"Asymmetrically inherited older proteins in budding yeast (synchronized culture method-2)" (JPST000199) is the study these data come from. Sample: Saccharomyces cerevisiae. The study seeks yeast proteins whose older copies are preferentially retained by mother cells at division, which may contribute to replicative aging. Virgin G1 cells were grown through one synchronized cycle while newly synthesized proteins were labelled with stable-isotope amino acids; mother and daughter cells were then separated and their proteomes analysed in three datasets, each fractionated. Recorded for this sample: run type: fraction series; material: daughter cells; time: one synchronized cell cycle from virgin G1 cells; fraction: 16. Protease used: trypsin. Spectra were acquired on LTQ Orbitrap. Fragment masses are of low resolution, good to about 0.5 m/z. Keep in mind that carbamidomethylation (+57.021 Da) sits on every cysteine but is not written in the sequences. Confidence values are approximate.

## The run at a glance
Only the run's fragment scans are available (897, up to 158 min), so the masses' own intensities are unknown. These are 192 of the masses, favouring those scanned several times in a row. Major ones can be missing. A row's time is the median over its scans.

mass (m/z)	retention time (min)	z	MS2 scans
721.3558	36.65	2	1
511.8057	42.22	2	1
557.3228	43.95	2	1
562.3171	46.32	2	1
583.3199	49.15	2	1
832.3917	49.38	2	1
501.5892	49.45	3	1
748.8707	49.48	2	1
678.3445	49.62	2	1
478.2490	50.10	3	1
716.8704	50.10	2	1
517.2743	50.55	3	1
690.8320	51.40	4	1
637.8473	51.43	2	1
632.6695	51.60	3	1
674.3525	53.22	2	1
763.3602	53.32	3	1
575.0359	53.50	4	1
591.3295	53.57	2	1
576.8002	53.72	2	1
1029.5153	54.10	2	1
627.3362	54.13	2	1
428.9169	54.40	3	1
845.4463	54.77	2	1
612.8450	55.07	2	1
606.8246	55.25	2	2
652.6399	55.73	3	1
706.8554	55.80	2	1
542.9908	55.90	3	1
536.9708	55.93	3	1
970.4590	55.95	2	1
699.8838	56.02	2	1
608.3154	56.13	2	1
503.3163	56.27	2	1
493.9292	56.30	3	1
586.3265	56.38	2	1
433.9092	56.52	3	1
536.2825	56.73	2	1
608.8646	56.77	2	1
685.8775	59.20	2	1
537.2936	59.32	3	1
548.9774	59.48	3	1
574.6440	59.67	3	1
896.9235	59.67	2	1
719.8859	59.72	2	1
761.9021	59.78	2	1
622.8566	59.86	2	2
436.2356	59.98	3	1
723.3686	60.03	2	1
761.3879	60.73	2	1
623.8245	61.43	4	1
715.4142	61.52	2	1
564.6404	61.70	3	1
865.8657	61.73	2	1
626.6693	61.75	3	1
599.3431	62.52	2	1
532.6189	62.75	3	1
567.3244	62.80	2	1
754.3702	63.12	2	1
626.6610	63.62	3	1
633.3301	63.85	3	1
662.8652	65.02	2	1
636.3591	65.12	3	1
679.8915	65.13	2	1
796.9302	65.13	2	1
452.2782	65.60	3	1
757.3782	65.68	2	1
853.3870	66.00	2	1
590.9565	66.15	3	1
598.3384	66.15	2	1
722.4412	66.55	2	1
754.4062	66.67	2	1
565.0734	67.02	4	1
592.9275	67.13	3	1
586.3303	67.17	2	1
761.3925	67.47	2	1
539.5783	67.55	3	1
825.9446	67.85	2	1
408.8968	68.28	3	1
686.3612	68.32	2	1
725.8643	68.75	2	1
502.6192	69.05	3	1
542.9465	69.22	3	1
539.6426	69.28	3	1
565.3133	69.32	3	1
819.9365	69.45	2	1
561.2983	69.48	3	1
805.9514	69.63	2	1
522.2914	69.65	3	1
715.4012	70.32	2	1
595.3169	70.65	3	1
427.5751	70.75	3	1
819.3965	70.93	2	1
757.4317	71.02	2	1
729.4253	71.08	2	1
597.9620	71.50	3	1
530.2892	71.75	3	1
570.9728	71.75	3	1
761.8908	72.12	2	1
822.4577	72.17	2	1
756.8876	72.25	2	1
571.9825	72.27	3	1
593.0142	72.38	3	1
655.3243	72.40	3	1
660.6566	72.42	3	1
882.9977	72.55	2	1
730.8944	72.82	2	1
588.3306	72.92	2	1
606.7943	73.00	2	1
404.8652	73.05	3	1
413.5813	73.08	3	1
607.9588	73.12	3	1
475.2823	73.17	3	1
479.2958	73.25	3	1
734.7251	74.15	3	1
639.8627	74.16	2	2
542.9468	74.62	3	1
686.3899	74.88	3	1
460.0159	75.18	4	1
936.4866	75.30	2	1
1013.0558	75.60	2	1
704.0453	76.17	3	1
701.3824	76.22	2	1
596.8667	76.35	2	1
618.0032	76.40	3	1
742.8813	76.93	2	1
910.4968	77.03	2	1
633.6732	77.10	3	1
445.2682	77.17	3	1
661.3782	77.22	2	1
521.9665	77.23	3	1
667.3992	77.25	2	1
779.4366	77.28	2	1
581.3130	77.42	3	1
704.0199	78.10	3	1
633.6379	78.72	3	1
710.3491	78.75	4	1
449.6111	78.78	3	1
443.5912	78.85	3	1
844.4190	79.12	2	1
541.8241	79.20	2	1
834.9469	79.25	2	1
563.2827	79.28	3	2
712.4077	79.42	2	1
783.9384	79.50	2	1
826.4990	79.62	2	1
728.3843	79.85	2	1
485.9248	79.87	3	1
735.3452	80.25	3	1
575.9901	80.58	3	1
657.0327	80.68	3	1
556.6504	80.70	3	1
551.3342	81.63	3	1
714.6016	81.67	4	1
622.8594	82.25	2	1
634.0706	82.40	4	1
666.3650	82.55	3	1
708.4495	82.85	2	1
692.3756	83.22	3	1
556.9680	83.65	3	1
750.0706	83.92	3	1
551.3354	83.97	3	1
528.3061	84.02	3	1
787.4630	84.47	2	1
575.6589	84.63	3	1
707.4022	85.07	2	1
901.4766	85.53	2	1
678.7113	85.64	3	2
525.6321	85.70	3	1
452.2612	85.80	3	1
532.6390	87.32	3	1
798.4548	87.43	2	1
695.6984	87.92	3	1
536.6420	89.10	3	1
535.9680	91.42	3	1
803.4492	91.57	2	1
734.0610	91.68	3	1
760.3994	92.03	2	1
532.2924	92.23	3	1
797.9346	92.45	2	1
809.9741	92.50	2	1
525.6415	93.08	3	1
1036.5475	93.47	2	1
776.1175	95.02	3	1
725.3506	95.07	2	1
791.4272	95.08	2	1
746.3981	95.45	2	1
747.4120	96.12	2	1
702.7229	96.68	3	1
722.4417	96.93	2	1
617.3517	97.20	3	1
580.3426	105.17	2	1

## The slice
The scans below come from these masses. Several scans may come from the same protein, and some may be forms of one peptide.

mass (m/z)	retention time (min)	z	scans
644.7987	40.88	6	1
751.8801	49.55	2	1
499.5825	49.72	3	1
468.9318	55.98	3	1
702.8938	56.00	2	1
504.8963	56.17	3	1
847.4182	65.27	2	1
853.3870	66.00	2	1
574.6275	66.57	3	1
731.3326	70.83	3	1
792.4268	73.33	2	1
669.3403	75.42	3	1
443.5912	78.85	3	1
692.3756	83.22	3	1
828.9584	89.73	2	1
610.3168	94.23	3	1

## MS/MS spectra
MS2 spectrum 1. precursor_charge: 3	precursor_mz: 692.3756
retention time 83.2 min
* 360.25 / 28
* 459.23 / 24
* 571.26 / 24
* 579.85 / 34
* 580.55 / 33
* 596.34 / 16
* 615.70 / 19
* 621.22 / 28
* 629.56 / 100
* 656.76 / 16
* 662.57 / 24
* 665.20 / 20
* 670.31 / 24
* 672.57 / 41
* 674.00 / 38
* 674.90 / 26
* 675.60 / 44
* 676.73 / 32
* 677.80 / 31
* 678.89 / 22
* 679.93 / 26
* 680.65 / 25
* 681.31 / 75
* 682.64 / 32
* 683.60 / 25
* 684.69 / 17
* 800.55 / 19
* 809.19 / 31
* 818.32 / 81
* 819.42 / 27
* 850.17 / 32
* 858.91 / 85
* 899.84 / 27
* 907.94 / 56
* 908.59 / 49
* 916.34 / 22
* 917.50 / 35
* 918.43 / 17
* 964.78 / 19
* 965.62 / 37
Shortlist:
1. GLHIGLVPENQVNNMVVNK (very likely, 90%)
Source protein: Exportin-T (LOS1, P33418)
What each peak is:
360.25: y3 +VNK
818.32: y7
917.50: y8 +V
580.55: y10++ +NQ
916.34: b9
579.85: b11++ +NQ
629.56: b12++ +V
809.19: b15++ +NNM
858.91: b16++ +V
907.94: b17++ +V
819.42: y7 isotope
918.43: y8 isotope

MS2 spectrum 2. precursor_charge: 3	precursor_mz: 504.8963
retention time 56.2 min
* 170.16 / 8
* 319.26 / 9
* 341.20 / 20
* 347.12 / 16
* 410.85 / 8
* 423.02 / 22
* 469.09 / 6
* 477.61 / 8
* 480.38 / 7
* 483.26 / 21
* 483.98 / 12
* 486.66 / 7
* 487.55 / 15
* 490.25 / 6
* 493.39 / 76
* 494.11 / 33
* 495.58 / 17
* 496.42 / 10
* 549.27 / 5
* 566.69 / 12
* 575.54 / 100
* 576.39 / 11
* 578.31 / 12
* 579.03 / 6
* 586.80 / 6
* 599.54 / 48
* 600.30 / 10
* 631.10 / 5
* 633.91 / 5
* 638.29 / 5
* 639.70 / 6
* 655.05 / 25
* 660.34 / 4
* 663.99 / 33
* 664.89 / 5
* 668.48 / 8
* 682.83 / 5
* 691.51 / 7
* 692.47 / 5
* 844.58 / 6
Shortlist:
1. WENNMSICHPPK (very likely, 90%)
Source protein: DNA topoisomerase 2 (TOP2, P06786)
What each peak is:
341.20: y3 +PPK
638.29: y5 +CH
599.54: y10++
663.99: y11++ +E
586.80: b9++
410.85: y7-H2O++
655.05: y11-H2O++

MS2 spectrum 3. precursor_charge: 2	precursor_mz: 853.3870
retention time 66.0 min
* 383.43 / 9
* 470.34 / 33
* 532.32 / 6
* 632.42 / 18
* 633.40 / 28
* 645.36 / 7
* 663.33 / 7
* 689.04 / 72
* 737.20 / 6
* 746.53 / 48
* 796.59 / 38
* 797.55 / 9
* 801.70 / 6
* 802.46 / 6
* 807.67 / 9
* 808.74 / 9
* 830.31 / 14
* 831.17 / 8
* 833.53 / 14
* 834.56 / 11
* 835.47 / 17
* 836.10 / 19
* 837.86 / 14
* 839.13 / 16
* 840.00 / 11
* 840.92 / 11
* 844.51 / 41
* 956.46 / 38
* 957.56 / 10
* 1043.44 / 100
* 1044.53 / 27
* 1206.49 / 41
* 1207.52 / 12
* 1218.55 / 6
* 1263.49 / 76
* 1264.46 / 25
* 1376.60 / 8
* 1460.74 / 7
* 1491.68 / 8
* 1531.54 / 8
Shortlist:
1. ITDLGYSCYYSHAR (near certain, 99%)
Source protein: ATP-dependent RNA helicase DHH1 (DHH1, P39517)
What each peak is:
383.43: y3 +HAR
470.34: y4 +S
633.40: y5 +Y
796.59: y6 +Y
956.46: y7 +C
1043.44: y8 +S
1206.49: y9 +Y
1263.49: y10 +G
632.42: y10++
1376.60: y11 +L
689.04: y11++
1491.68: y12 +D
746.53: y12++
663.33: b6
1460.74: b12
1531.54: b13 +A
645.36: b6-H2O
1218.55: b10-H2O
844.51: parent-H2O++
797.55: y6 isotope
957.56: y7 isotope
1044.53: y8 isotope
1207.52: y9 isotope
1264.46: y10 isotope

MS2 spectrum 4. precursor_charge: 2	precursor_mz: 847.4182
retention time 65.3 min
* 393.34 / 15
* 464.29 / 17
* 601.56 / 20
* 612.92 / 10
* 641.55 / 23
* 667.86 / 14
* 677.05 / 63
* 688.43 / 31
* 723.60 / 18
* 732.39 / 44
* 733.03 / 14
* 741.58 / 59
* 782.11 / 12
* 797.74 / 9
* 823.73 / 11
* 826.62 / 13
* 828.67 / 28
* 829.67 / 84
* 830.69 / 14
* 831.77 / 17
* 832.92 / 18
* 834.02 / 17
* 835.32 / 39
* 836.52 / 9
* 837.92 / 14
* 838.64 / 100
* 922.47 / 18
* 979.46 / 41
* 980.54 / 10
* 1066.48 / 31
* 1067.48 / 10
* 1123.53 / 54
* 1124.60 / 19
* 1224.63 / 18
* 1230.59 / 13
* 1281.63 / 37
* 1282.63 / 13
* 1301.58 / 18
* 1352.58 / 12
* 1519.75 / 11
Shortlist:
1. VIEAGTGSGSFSHAFAR (near certain, 99%)
Source protein: tRNA (adenine(58)-N(1))-methyltransferase catalytic subunit TRM61 (GCD14, P46959)
What each peak is:
393.34: y3 +FAR
464.29: y4 +A
688.43: y6 +SH
835.32: y7 +F
922.47: y8 +S
979.46: y9 +G
1066.48: y10 +S
1123.53: y11 +G
1224.63: y12 +T
612.92: y12++
1281.63: y13 +G
641.55: y13++
1352.58: y14 +A
677.05: y14++
741.58: y15++ +E
1230.59: b13
1301.58: b14 +A
1519.75: b16 +FA
667.86: y14-H2O++
732.39: y15-H2O++
838.64: parent-H2O++
980.54: y9 isotope
1067.48: y10 isotope
1124.60: y11 isotope
1282.63: y13 isotope

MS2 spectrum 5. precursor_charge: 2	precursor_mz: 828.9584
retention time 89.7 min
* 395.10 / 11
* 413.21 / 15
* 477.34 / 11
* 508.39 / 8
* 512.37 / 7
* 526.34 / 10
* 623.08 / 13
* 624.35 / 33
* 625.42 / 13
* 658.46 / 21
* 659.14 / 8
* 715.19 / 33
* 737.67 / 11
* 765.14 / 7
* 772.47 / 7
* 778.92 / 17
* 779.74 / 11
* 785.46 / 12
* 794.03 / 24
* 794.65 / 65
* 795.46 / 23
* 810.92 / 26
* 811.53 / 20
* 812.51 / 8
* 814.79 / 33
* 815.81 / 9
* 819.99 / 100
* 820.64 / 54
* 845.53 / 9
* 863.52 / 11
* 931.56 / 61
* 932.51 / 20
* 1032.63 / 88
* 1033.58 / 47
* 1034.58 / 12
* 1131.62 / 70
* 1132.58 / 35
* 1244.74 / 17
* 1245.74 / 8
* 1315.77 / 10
Shortlist:
1. EVIAIVTHGIFSGSAR (near certain, 99%)
Source protein: Ribose-phosphate pyrophosphokinase 4 (PRS4, P38063) (or a close relative)
What each peak is:
477.34: y5
624.35: y6 +F
737.67: y7 +I
794.65: y8 +G
931.56: y9 +H
1032.63: y10 +T
1131.62: y11 +V
1244.74: y12 +I
623.08: y12++
1315.77: y13 +A
658.46: y13++
715.19: y14++ +I
413.21: b4
526.34: b5 +I
863.52: b8 +VTH
395.10: b4-H2O
508.39: b5-H2O
845.53: b8-H2O
819.99: parent-H2O++
795.46: y8 isotope
932.51: y9 isotope
1132.58: y11 isotope
1245.74: y12 isotope

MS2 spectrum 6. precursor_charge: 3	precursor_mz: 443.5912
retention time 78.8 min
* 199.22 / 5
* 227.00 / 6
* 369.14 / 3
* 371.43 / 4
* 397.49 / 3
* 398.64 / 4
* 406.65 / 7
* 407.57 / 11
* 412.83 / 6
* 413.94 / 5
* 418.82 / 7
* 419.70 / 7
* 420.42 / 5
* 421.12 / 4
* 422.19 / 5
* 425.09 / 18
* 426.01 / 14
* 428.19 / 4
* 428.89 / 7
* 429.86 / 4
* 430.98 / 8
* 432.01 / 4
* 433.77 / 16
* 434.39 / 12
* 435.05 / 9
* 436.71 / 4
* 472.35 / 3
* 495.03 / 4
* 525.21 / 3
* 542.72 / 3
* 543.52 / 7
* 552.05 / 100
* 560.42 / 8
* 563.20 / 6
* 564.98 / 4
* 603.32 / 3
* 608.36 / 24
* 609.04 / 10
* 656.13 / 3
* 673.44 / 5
Shortlist:
1. ILNDSLIYHLK (near certain, 99%)
Source protein: Cohesin subunit SCC3 (IRR1, P40541)
What each peak is:
560.42: y4
673.44: y5 +I
495.03: y8++ +DSL
552.05: y9++ +N
608.36: y10++ +L

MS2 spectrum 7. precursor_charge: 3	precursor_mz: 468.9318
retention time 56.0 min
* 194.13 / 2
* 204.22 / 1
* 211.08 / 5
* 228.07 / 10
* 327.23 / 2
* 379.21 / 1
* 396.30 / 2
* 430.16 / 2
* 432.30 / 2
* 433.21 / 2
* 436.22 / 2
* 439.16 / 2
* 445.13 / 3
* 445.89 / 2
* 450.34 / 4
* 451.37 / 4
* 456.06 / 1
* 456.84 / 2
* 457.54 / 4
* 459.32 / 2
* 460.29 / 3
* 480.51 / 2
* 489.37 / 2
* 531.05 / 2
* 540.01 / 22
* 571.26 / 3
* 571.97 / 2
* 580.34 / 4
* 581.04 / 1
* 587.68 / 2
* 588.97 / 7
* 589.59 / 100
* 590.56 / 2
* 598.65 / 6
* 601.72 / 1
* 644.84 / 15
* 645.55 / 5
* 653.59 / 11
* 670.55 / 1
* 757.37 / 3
Shortlist:
1. VQVTTLSSIHEGK[Label:13C(6)] (near certain, 99%)
Source protein: Altered inheritance of mitochondria protein 9, mitochondrial (AIM9, P40053)
What each peak is:
489.37: y9++
540.01: y10++ +T
653.59: y12++ +QV
228.07: b2 +VQ
327.23: b3 +V
571.26: y5-H2O
211.08: b2-NH3
644.84: y12-NH3++ or y12-H2O++

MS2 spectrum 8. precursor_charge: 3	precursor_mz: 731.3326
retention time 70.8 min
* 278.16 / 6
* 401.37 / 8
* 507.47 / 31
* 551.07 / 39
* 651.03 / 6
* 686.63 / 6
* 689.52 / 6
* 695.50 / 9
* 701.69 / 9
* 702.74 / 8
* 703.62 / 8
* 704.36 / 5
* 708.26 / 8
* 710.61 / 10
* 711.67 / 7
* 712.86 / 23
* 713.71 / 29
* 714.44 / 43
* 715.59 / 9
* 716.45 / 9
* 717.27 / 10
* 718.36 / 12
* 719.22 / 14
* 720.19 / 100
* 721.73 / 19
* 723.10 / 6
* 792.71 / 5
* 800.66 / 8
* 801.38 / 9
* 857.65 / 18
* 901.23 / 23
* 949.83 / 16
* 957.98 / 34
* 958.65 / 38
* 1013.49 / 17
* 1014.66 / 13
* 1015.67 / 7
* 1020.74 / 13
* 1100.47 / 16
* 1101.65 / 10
Shortlist:
1. YNNSNQGNSISPDSPWFHK (near certain, 99%)
Source protein: RNA-binding protein RMD9-like, mitochondrial (YBR238C, P38330)
What each peak is:
714.44: y5
801.38: y6 +S
401.37: y6++
1013.49: y8 +PD
507.47: y8++
1100.47: y9 +S
551.07: y9++
651.03: y11++ +SI
708.26: y12++ +N
800.66: y14++ +QG
857.65: y15++ +N
901.23: y16++ +S
957.98: y17++ +N
278.16: b2 +YN
704.36: b6-NH3
715.59: y5 isotope
1014.66: y8 isotope
1101.65: y9 isotope

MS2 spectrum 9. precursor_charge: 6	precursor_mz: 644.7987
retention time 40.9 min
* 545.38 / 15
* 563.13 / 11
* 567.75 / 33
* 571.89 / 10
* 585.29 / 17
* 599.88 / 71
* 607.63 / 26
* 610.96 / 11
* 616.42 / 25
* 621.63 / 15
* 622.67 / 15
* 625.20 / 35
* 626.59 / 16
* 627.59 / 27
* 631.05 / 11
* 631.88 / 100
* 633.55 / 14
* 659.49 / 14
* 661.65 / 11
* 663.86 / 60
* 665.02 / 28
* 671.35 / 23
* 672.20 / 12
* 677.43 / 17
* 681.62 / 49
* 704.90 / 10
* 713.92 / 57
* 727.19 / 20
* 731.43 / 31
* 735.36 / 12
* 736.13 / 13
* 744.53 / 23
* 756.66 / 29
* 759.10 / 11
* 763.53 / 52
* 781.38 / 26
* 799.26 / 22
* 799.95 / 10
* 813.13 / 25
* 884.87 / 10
Shortlist:
1. NHQYSSPDHHHHYNQQQQQQQAQAQAQAQAQAK (very likely, 90%)
Source protein: Casein kinase I homolog 2 (YCK2, P23292)
What each peak is:
545.38: y5
616.42: y6 +A
744.53: y7 +Q
713.92: b17+++

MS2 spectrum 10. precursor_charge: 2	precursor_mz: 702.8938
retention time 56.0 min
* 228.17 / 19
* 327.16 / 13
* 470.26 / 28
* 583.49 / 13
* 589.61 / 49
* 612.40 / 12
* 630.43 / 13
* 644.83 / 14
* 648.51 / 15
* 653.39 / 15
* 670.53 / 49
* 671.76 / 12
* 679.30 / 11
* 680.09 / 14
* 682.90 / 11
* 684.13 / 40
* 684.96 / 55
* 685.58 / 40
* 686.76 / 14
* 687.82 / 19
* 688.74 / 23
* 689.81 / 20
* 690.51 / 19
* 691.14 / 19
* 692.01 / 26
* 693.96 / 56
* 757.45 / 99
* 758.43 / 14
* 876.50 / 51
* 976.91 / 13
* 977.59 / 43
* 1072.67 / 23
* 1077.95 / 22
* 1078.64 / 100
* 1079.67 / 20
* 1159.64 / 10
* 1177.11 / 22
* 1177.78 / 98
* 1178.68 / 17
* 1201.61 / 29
Same neutral mass as scan 7, in a different charge state and at about the same time. Shared peaks include that scan's b2, b3 and y12++.
Shortlist:
1. VQVTTLSSIHEGK[Label:13C(6)] (near certain, 99%)
Source protein: Altered inheritance of mitochondria protein 9, mitochondrial (AIM9, P40053)
What each peak is:
876.50: y8
977.59: y9 +T
1078.64: y10 +T
1177.78: y11 +V
589.61: y11++
653.39: y12++ +Q
228.17: b2 +VQ
327.16: b3 +V
1159.64: y11-H2O
693.96: parent-H2O++
1079.67: y10 isotope

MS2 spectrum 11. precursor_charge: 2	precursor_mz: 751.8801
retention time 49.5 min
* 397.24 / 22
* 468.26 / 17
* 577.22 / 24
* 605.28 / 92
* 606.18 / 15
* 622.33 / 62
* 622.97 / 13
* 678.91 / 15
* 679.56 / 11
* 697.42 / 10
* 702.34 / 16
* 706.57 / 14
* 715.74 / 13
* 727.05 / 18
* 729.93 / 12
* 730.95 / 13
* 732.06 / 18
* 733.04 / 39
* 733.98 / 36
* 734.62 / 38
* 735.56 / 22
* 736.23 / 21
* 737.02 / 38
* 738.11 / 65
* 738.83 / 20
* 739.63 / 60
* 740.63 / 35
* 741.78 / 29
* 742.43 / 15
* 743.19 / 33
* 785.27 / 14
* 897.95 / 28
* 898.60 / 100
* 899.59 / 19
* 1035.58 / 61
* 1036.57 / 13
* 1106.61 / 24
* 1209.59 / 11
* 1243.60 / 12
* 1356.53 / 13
Shortlist:
1. VCHAHPTLSEAFK[Label:13C(6)] (very likely, 90%)
Source protein: Dihydrolipoyl dehydrogenase, mitochondrial (LPD1, P09624)
What each peak is:
898.60: y8
1035.58: y9 +H
1106.61: y10 +A
1243.60: y11 +H
622.33: y11++
397.24: b3 +VCH
468.26: b4 +A
605.28: b5 +H
702.34: b6 +P
577.22: a5
743.19: parent-H2O++
606.18: b5 isotope
899.59: y8 isotope
1036.57: y9 isotope

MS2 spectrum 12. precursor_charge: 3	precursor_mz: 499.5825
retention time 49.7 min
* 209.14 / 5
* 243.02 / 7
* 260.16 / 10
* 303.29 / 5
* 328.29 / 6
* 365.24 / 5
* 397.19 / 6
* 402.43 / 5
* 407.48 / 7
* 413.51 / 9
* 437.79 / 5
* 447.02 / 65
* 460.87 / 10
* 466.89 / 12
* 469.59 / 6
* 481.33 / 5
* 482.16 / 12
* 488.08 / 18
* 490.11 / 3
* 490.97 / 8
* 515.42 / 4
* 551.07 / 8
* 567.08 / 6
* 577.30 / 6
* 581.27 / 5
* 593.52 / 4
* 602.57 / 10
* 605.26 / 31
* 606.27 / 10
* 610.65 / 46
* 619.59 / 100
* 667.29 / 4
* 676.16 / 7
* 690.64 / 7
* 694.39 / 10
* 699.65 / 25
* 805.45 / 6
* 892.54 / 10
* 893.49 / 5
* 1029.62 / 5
Compared with scan 11, this peptide measures about 6.02 Da lighter. The peaks in common include that scan's b3 and b5. Moved by the same mass, divided by the ion's charge: scan 11's y8 to 892.54, y9 to 1029.62, y11++ to 619.59.
Shortlist:
1. VCHAHPTLSEAFK (near certain, 99%)
Source protein: Dihydrolipoyl dehydrogenase, mitochondrial (LPD1, P09624)
What each peak is:
365.24: y3 +AFK
581.27: y5 +SE
694.39: y6 +L
892.54: y8 +PT
447.02: y8++
1029.62: y9 +H
515.42: y9++
551.07: y10++ +A
619.59: y11++ +H
413.51: y11+++
699.65: y12++ +C
466.89: y12+++
260.16: b2 +VC
397.19: b3 +H
605.26: b5 +AH
303.29: b5++
402.43: b7++ +PT
567.08: b10++ +LSE
602.57: b11++ +A
437.79: y8-H2O++
577.30: a5
460.87: y12-H2O+++ or y12-NH3+++
606.27: b5 isotope
893.49: y8 isotope

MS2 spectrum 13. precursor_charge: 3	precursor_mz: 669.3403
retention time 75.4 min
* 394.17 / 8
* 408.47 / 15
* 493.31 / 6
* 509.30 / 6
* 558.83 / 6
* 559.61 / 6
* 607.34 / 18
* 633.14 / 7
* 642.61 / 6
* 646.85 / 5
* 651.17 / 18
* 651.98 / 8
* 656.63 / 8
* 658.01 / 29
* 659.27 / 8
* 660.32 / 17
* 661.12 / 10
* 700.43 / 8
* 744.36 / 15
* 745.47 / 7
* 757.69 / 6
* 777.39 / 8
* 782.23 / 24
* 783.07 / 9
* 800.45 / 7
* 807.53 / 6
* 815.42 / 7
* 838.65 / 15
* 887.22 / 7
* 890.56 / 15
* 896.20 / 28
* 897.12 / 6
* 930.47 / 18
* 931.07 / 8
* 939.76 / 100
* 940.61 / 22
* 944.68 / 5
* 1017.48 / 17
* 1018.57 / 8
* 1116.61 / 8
Shortlist:
1. KSDIYVAIVSDAHNVCSK (near certain, 99%)
Source protein: Rab GDP-dissociation inhibitor (GDI1, P39958)
What each peak is:
394.17: y3 +CSK
493.31: y4 +V
744.36: y6 +HN
815.42: y7 +A
408.47: y7++
930.47: y8 +D
1017.48: y9 +S
509.30: y9++
1116.61: y10 +V
558.83: y10++
651.17: y12++ +AI
782.23: y14++ +YV
838.65: y15++ +I
896.20: y16++ +D
939.76: y17++ +S
777.39: b7
890.56: b8 +I
757.69: b14++
607.34: y5 or b5
700.43: y13++ or b13++
745.47: y6 isotope
1018.57: y9 isotope

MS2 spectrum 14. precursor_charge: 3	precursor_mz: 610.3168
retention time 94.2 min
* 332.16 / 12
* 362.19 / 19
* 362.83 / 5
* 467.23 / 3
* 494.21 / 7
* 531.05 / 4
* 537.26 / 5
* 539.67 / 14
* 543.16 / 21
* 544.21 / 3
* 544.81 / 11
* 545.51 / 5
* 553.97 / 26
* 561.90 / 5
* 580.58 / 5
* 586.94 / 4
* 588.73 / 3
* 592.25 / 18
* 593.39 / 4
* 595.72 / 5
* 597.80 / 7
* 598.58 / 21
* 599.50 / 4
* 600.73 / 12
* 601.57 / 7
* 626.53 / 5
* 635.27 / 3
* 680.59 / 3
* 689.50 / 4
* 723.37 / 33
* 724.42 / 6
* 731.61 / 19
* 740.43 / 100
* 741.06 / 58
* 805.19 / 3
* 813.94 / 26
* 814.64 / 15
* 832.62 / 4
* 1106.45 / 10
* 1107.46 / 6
Shortlist:
1. DSFPIFHVYPSSSLAR[Label:13C(6)] (near certain, 99%)
Source protein: Protein SDS24 (SDS24, P38314)
What each peak is:
723.37: y7
362.19: y7++
561.90: y10++ +HVY
635.27: y11++ +F
740.43: y13++ +PI
813.94: y14++ +F
543.16: y14+++
1106.45: b9
553.97: b9++
731.61: y13-H2O++
332.16: b3-H2O
544.81: b9-H2O++
724.42: y7 isotope
1107.46: b9 isotope

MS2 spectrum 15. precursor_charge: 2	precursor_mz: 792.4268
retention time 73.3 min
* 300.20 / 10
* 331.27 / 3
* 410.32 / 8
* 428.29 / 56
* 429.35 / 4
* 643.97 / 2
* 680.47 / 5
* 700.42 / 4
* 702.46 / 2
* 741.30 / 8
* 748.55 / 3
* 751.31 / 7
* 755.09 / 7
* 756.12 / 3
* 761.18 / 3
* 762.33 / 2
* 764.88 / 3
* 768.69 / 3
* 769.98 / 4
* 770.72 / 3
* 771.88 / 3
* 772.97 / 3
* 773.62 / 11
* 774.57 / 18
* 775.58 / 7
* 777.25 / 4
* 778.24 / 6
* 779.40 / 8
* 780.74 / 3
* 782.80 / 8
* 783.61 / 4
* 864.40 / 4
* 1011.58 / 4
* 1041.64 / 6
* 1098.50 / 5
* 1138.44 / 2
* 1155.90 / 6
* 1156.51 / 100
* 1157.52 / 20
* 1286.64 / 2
Shortlist:
1. LALSTSFIAHDPPSK (near certain, 99%)
Source protein: Tyrosine-protein phosphatase YVH1 (YVH1, Q02256)
What each peak is:
331.27: y3 +PSK
428.29: y4 +P
680.47: y6 +HD
751.31: y7 +A
864.40: y8 +I
1011.58: y9 +F
1098.50: y10 +S
1286.64: y12 +ST
643.97: y12++
700.42: y13++ +L
1041.64: b10
1156.51: b11 +D
410.32: y4-H2O
702.46: b7-H2O
1138.44: b11-H2O
429.35: y4 isotope
1157.52: b11 isotope

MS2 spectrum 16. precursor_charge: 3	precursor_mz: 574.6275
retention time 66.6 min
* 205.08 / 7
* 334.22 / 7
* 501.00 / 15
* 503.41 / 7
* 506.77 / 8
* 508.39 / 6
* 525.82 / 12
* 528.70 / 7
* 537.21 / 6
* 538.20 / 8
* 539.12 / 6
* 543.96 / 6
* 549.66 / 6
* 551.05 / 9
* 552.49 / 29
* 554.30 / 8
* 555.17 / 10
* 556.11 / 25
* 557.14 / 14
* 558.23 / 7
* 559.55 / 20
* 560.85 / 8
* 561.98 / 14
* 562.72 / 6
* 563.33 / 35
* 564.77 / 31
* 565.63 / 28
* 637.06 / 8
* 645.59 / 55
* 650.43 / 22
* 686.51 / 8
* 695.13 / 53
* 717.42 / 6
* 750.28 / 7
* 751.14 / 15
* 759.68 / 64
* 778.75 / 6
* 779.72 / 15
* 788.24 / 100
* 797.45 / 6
Shortlist:
1. FGEVFHINKPEYNK (near certain, 99%)
Source protein: Phosducin-like protein 2 (PLP2, Q12017)
What each peak is:
650.43: y5
503.41: y8++ +INK
645.59: y10++ +FH
695.13: y11++ +V
759.68: y12++ +E
506.77: y12+++
525.82: y13+++ +G
205.08: b2 +FG
334.22: b3 +E
717.42: b6 +VFH
788.24: y13++ or b13++

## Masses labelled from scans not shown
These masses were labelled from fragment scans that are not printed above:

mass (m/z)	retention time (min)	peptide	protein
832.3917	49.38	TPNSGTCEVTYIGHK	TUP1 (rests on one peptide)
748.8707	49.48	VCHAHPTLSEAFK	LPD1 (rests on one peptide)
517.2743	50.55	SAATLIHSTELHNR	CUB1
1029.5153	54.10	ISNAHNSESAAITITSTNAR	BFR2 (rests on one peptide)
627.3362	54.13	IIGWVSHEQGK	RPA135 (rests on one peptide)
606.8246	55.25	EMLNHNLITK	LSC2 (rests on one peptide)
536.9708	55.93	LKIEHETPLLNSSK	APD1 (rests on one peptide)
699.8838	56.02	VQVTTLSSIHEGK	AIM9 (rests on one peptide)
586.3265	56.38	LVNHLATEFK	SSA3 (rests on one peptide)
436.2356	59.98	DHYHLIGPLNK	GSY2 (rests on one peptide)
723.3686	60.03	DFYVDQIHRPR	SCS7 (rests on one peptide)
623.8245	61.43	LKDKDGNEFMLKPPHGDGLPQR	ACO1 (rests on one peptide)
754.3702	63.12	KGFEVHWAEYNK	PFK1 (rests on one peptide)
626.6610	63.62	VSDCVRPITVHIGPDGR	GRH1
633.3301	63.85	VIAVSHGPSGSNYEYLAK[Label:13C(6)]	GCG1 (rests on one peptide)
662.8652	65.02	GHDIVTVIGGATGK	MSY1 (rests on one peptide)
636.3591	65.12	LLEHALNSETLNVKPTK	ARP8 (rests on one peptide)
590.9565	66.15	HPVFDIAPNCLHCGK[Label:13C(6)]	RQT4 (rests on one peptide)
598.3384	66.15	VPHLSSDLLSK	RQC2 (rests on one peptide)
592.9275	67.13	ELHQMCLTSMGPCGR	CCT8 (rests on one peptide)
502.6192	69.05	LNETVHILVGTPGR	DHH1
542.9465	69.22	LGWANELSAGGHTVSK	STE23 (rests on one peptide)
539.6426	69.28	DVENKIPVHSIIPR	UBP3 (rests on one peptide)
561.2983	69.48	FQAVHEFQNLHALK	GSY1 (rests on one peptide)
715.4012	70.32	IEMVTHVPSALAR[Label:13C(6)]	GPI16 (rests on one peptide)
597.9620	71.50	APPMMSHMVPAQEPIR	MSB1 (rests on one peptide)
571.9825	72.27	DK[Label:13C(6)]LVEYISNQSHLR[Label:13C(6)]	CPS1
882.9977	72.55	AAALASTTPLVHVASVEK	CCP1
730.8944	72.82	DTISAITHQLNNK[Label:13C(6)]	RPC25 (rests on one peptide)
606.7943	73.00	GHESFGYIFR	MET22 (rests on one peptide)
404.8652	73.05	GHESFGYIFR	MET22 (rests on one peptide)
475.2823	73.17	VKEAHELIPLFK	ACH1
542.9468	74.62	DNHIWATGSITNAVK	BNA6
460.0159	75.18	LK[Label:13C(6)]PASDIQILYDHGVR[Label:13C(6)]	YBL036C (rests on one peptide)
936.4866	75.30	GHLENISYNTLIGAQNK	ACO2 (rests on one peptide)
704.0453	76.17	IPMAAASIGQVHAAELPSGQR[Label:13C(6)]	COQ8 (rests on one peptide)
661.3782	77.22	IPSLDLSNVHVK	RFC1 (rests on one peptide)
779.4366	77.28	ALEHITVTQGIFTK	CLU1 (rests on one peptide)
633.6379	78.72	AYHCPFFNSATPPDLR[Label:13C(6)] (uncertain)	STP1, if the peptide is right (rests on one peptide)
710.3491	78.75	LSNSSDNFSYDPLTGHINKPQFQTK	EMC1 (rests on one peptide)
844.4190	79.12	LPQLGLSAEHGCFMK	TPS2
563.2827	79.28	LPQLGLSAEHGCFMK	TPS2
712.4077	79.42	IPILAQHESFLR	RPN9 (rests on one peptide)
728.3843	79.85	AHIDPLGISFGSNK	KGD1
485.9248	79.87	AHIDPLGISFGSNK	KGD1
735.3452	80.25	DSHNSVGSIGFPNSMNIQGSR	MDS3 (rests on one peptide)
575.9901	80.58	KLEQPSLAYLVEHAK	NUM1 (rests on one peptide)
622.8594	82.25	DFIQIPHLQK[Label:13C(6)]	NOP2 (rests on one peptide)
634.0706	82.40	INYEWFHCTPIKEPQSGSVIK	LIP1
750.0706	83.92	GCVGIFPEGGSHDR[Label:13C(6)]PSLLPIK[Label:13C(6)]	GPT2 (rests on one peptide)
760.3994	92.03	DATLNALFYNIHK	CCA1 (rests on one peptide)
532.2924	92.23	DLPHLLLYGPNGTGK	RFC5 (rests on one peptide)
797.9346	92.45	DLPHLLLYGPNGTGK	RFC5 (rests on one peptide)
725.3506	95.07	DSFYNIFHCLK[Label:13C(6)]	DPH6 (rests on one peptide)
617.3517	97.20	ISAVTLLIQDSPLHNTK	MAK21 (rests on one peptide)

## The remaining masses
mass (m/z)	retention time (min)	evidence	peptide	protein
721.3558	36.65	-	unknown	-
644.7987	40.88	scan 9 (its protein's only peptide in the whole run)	NHQYSSPDHHHHYNQQQQQQQAQAQAQAQAQAK	YCK2 (rests on one peptide)
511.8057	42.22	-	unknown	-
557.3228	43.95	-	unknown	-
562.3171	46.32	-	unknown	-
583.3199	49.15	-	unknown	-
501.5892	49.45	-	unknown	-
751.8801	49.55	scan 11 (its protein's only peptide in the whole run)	VCHAHPTLSEAFK[Label:13C(6)]	LPD1 (rests on one peptide)
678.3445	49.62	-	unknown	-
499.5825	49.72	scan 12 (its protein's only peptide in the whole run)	VCHAHPTLSEAFK	LPD1 (rests on one peptide)
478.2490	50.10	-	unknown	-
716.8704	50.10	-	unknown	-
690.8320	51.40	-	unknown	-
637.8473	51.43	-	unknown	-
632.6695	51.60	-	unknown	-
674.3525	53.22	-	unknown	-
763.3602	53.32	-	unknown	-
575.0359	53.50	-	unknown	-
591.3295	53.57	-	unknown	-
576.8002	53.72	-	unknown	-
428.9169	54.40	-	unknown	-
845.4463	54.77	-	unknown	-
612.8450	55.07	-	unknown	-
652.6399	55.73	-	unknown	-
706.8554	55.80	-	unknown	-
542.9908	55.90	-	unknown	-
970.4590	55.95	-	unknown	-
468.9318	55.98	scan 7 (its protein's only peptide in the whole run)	VQVTTLSSIHEGK[Label:13C(6)]	AIM9 (rests on one peptide)
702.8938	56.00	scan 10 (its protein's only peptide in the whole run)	VQVTTLSSIHEGK[Label:13C(6)]	AIM9 (rests on one peptide)
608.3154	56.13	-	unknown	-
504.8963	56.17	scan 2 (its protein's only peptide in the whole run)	WENNMSICHPPK	TOP2 (rests on one peptide)
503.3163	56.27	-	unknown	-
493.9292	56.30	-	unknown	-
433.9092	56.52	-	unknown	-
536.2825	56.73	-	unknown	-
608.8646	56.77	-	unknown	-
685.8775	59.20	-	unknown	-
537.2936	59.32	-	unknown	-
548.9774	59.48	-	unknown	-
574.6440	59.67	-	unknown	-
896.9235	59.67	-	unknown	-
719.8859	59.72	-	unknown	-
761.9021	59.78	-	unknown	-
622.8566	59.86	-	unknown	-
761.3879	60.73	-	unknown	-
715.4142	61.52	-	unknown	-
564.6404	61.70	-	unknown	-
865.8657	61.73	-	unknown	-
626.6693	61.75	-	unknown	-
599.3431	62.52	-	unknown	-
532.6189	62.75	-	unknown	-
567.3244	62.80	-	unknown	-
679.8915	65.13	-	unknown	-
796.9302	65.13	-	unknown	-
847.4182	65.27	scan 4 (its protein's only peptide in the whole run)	VIEAGTGSGSFSHAFAR	GCD14 (rests on one peptide)
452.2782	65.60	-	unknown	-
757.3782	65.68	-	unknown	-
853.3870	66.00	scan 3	ITDLGYSCYYSHAR	DHH1
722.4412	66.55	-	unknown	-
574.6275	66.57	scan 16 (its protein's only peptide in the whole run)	FGEVFHINKPEYNK	PLP2 (rests on one peptide)
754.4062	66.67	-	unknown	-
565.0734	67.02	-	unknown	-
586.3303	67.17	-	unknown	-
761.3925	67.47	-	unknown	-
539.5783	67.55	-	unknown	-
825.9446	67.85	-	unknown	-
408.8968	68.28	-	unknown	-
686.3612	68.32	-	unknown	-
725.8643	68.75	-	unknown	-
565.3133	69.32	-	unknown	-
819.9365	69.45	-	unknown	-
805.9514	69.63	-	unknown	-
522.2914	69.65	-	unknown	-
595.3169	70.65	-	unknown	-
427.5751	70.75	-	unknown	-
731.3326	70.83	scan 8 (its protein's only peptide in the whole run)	YNNSNQGNSISPDSPWFHK	YBR238C (rests on one peptide)
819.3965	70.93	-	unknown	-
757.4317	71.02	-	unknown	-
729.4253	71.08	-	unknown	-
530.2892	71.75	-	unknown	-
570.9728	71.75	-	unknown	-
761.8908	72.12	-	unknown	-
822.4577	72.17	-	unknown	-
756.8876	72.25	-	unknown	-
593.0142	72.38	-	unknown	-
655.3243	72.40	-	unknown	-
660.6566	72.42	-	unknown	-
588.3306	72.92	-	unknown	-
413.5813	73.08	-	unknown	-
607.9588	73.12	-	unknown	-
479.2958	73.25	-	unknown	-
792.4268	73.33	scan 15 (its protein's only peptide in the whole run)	LALSTSFIAHDPPSK	YVH1 (rests on one peptide)
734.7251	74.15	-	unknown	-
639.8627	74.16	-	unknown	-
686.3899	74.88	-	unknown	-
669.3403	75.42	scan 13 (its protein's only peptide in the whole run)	KSDIYVAIVSDAHNVCSK	GDI1 (rests on one peptide)
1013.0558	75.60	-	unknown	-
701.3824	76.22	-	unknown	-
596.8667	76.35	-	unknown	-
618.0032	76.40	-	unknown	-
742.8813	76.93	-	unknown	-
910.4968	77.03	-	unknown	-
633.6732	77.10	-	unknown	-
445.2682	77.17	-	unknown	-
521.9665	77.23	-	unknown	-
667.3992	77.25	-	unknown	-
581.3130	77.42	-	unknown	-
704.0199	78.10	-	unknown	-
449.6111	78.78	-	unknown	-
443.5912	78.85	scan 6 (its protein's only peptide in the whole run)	ILNDSLIYHLK	IRR1 (rests on one peptide)
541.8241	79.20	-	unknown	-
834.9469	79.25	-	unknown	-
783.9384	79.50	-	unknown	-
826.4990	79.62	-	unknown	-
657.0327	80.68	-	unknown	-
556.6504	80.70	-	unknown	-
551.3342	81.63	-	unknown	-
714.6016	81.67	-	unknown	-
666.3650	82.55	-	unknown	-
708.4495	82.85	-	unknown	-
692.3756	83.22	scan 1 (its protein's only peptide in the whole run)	GLHIGLVPENQVNNMVVNK	LOS1 (rests on one peptide)
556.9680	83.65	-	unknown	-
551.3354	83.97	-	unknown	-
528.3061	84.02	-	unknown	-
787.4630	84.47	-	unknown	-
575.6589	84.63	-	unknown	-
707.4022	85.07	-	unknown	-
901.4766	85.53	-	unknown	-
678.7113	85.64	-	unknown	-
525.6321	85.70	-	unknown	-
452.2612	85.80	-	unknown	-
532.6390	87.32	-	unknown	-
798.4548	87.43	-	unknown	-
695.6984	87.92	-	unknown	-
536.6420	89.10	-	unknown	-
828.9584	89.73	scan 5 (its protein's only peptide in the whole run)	EVIAIVTHGIFSGSAR	PRS4 (or a close relative) (rests on one peptide)
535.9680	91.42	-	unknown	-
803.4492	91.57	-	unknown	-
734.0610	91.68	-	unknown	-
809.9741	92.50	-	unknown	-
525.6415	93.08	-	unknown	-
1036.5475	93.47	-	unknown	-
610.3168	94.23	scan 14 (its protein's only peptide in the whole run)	DSFPIFHVYPSSSLAR[Label:13C(6)]	SDS24 (rests on one peptide)
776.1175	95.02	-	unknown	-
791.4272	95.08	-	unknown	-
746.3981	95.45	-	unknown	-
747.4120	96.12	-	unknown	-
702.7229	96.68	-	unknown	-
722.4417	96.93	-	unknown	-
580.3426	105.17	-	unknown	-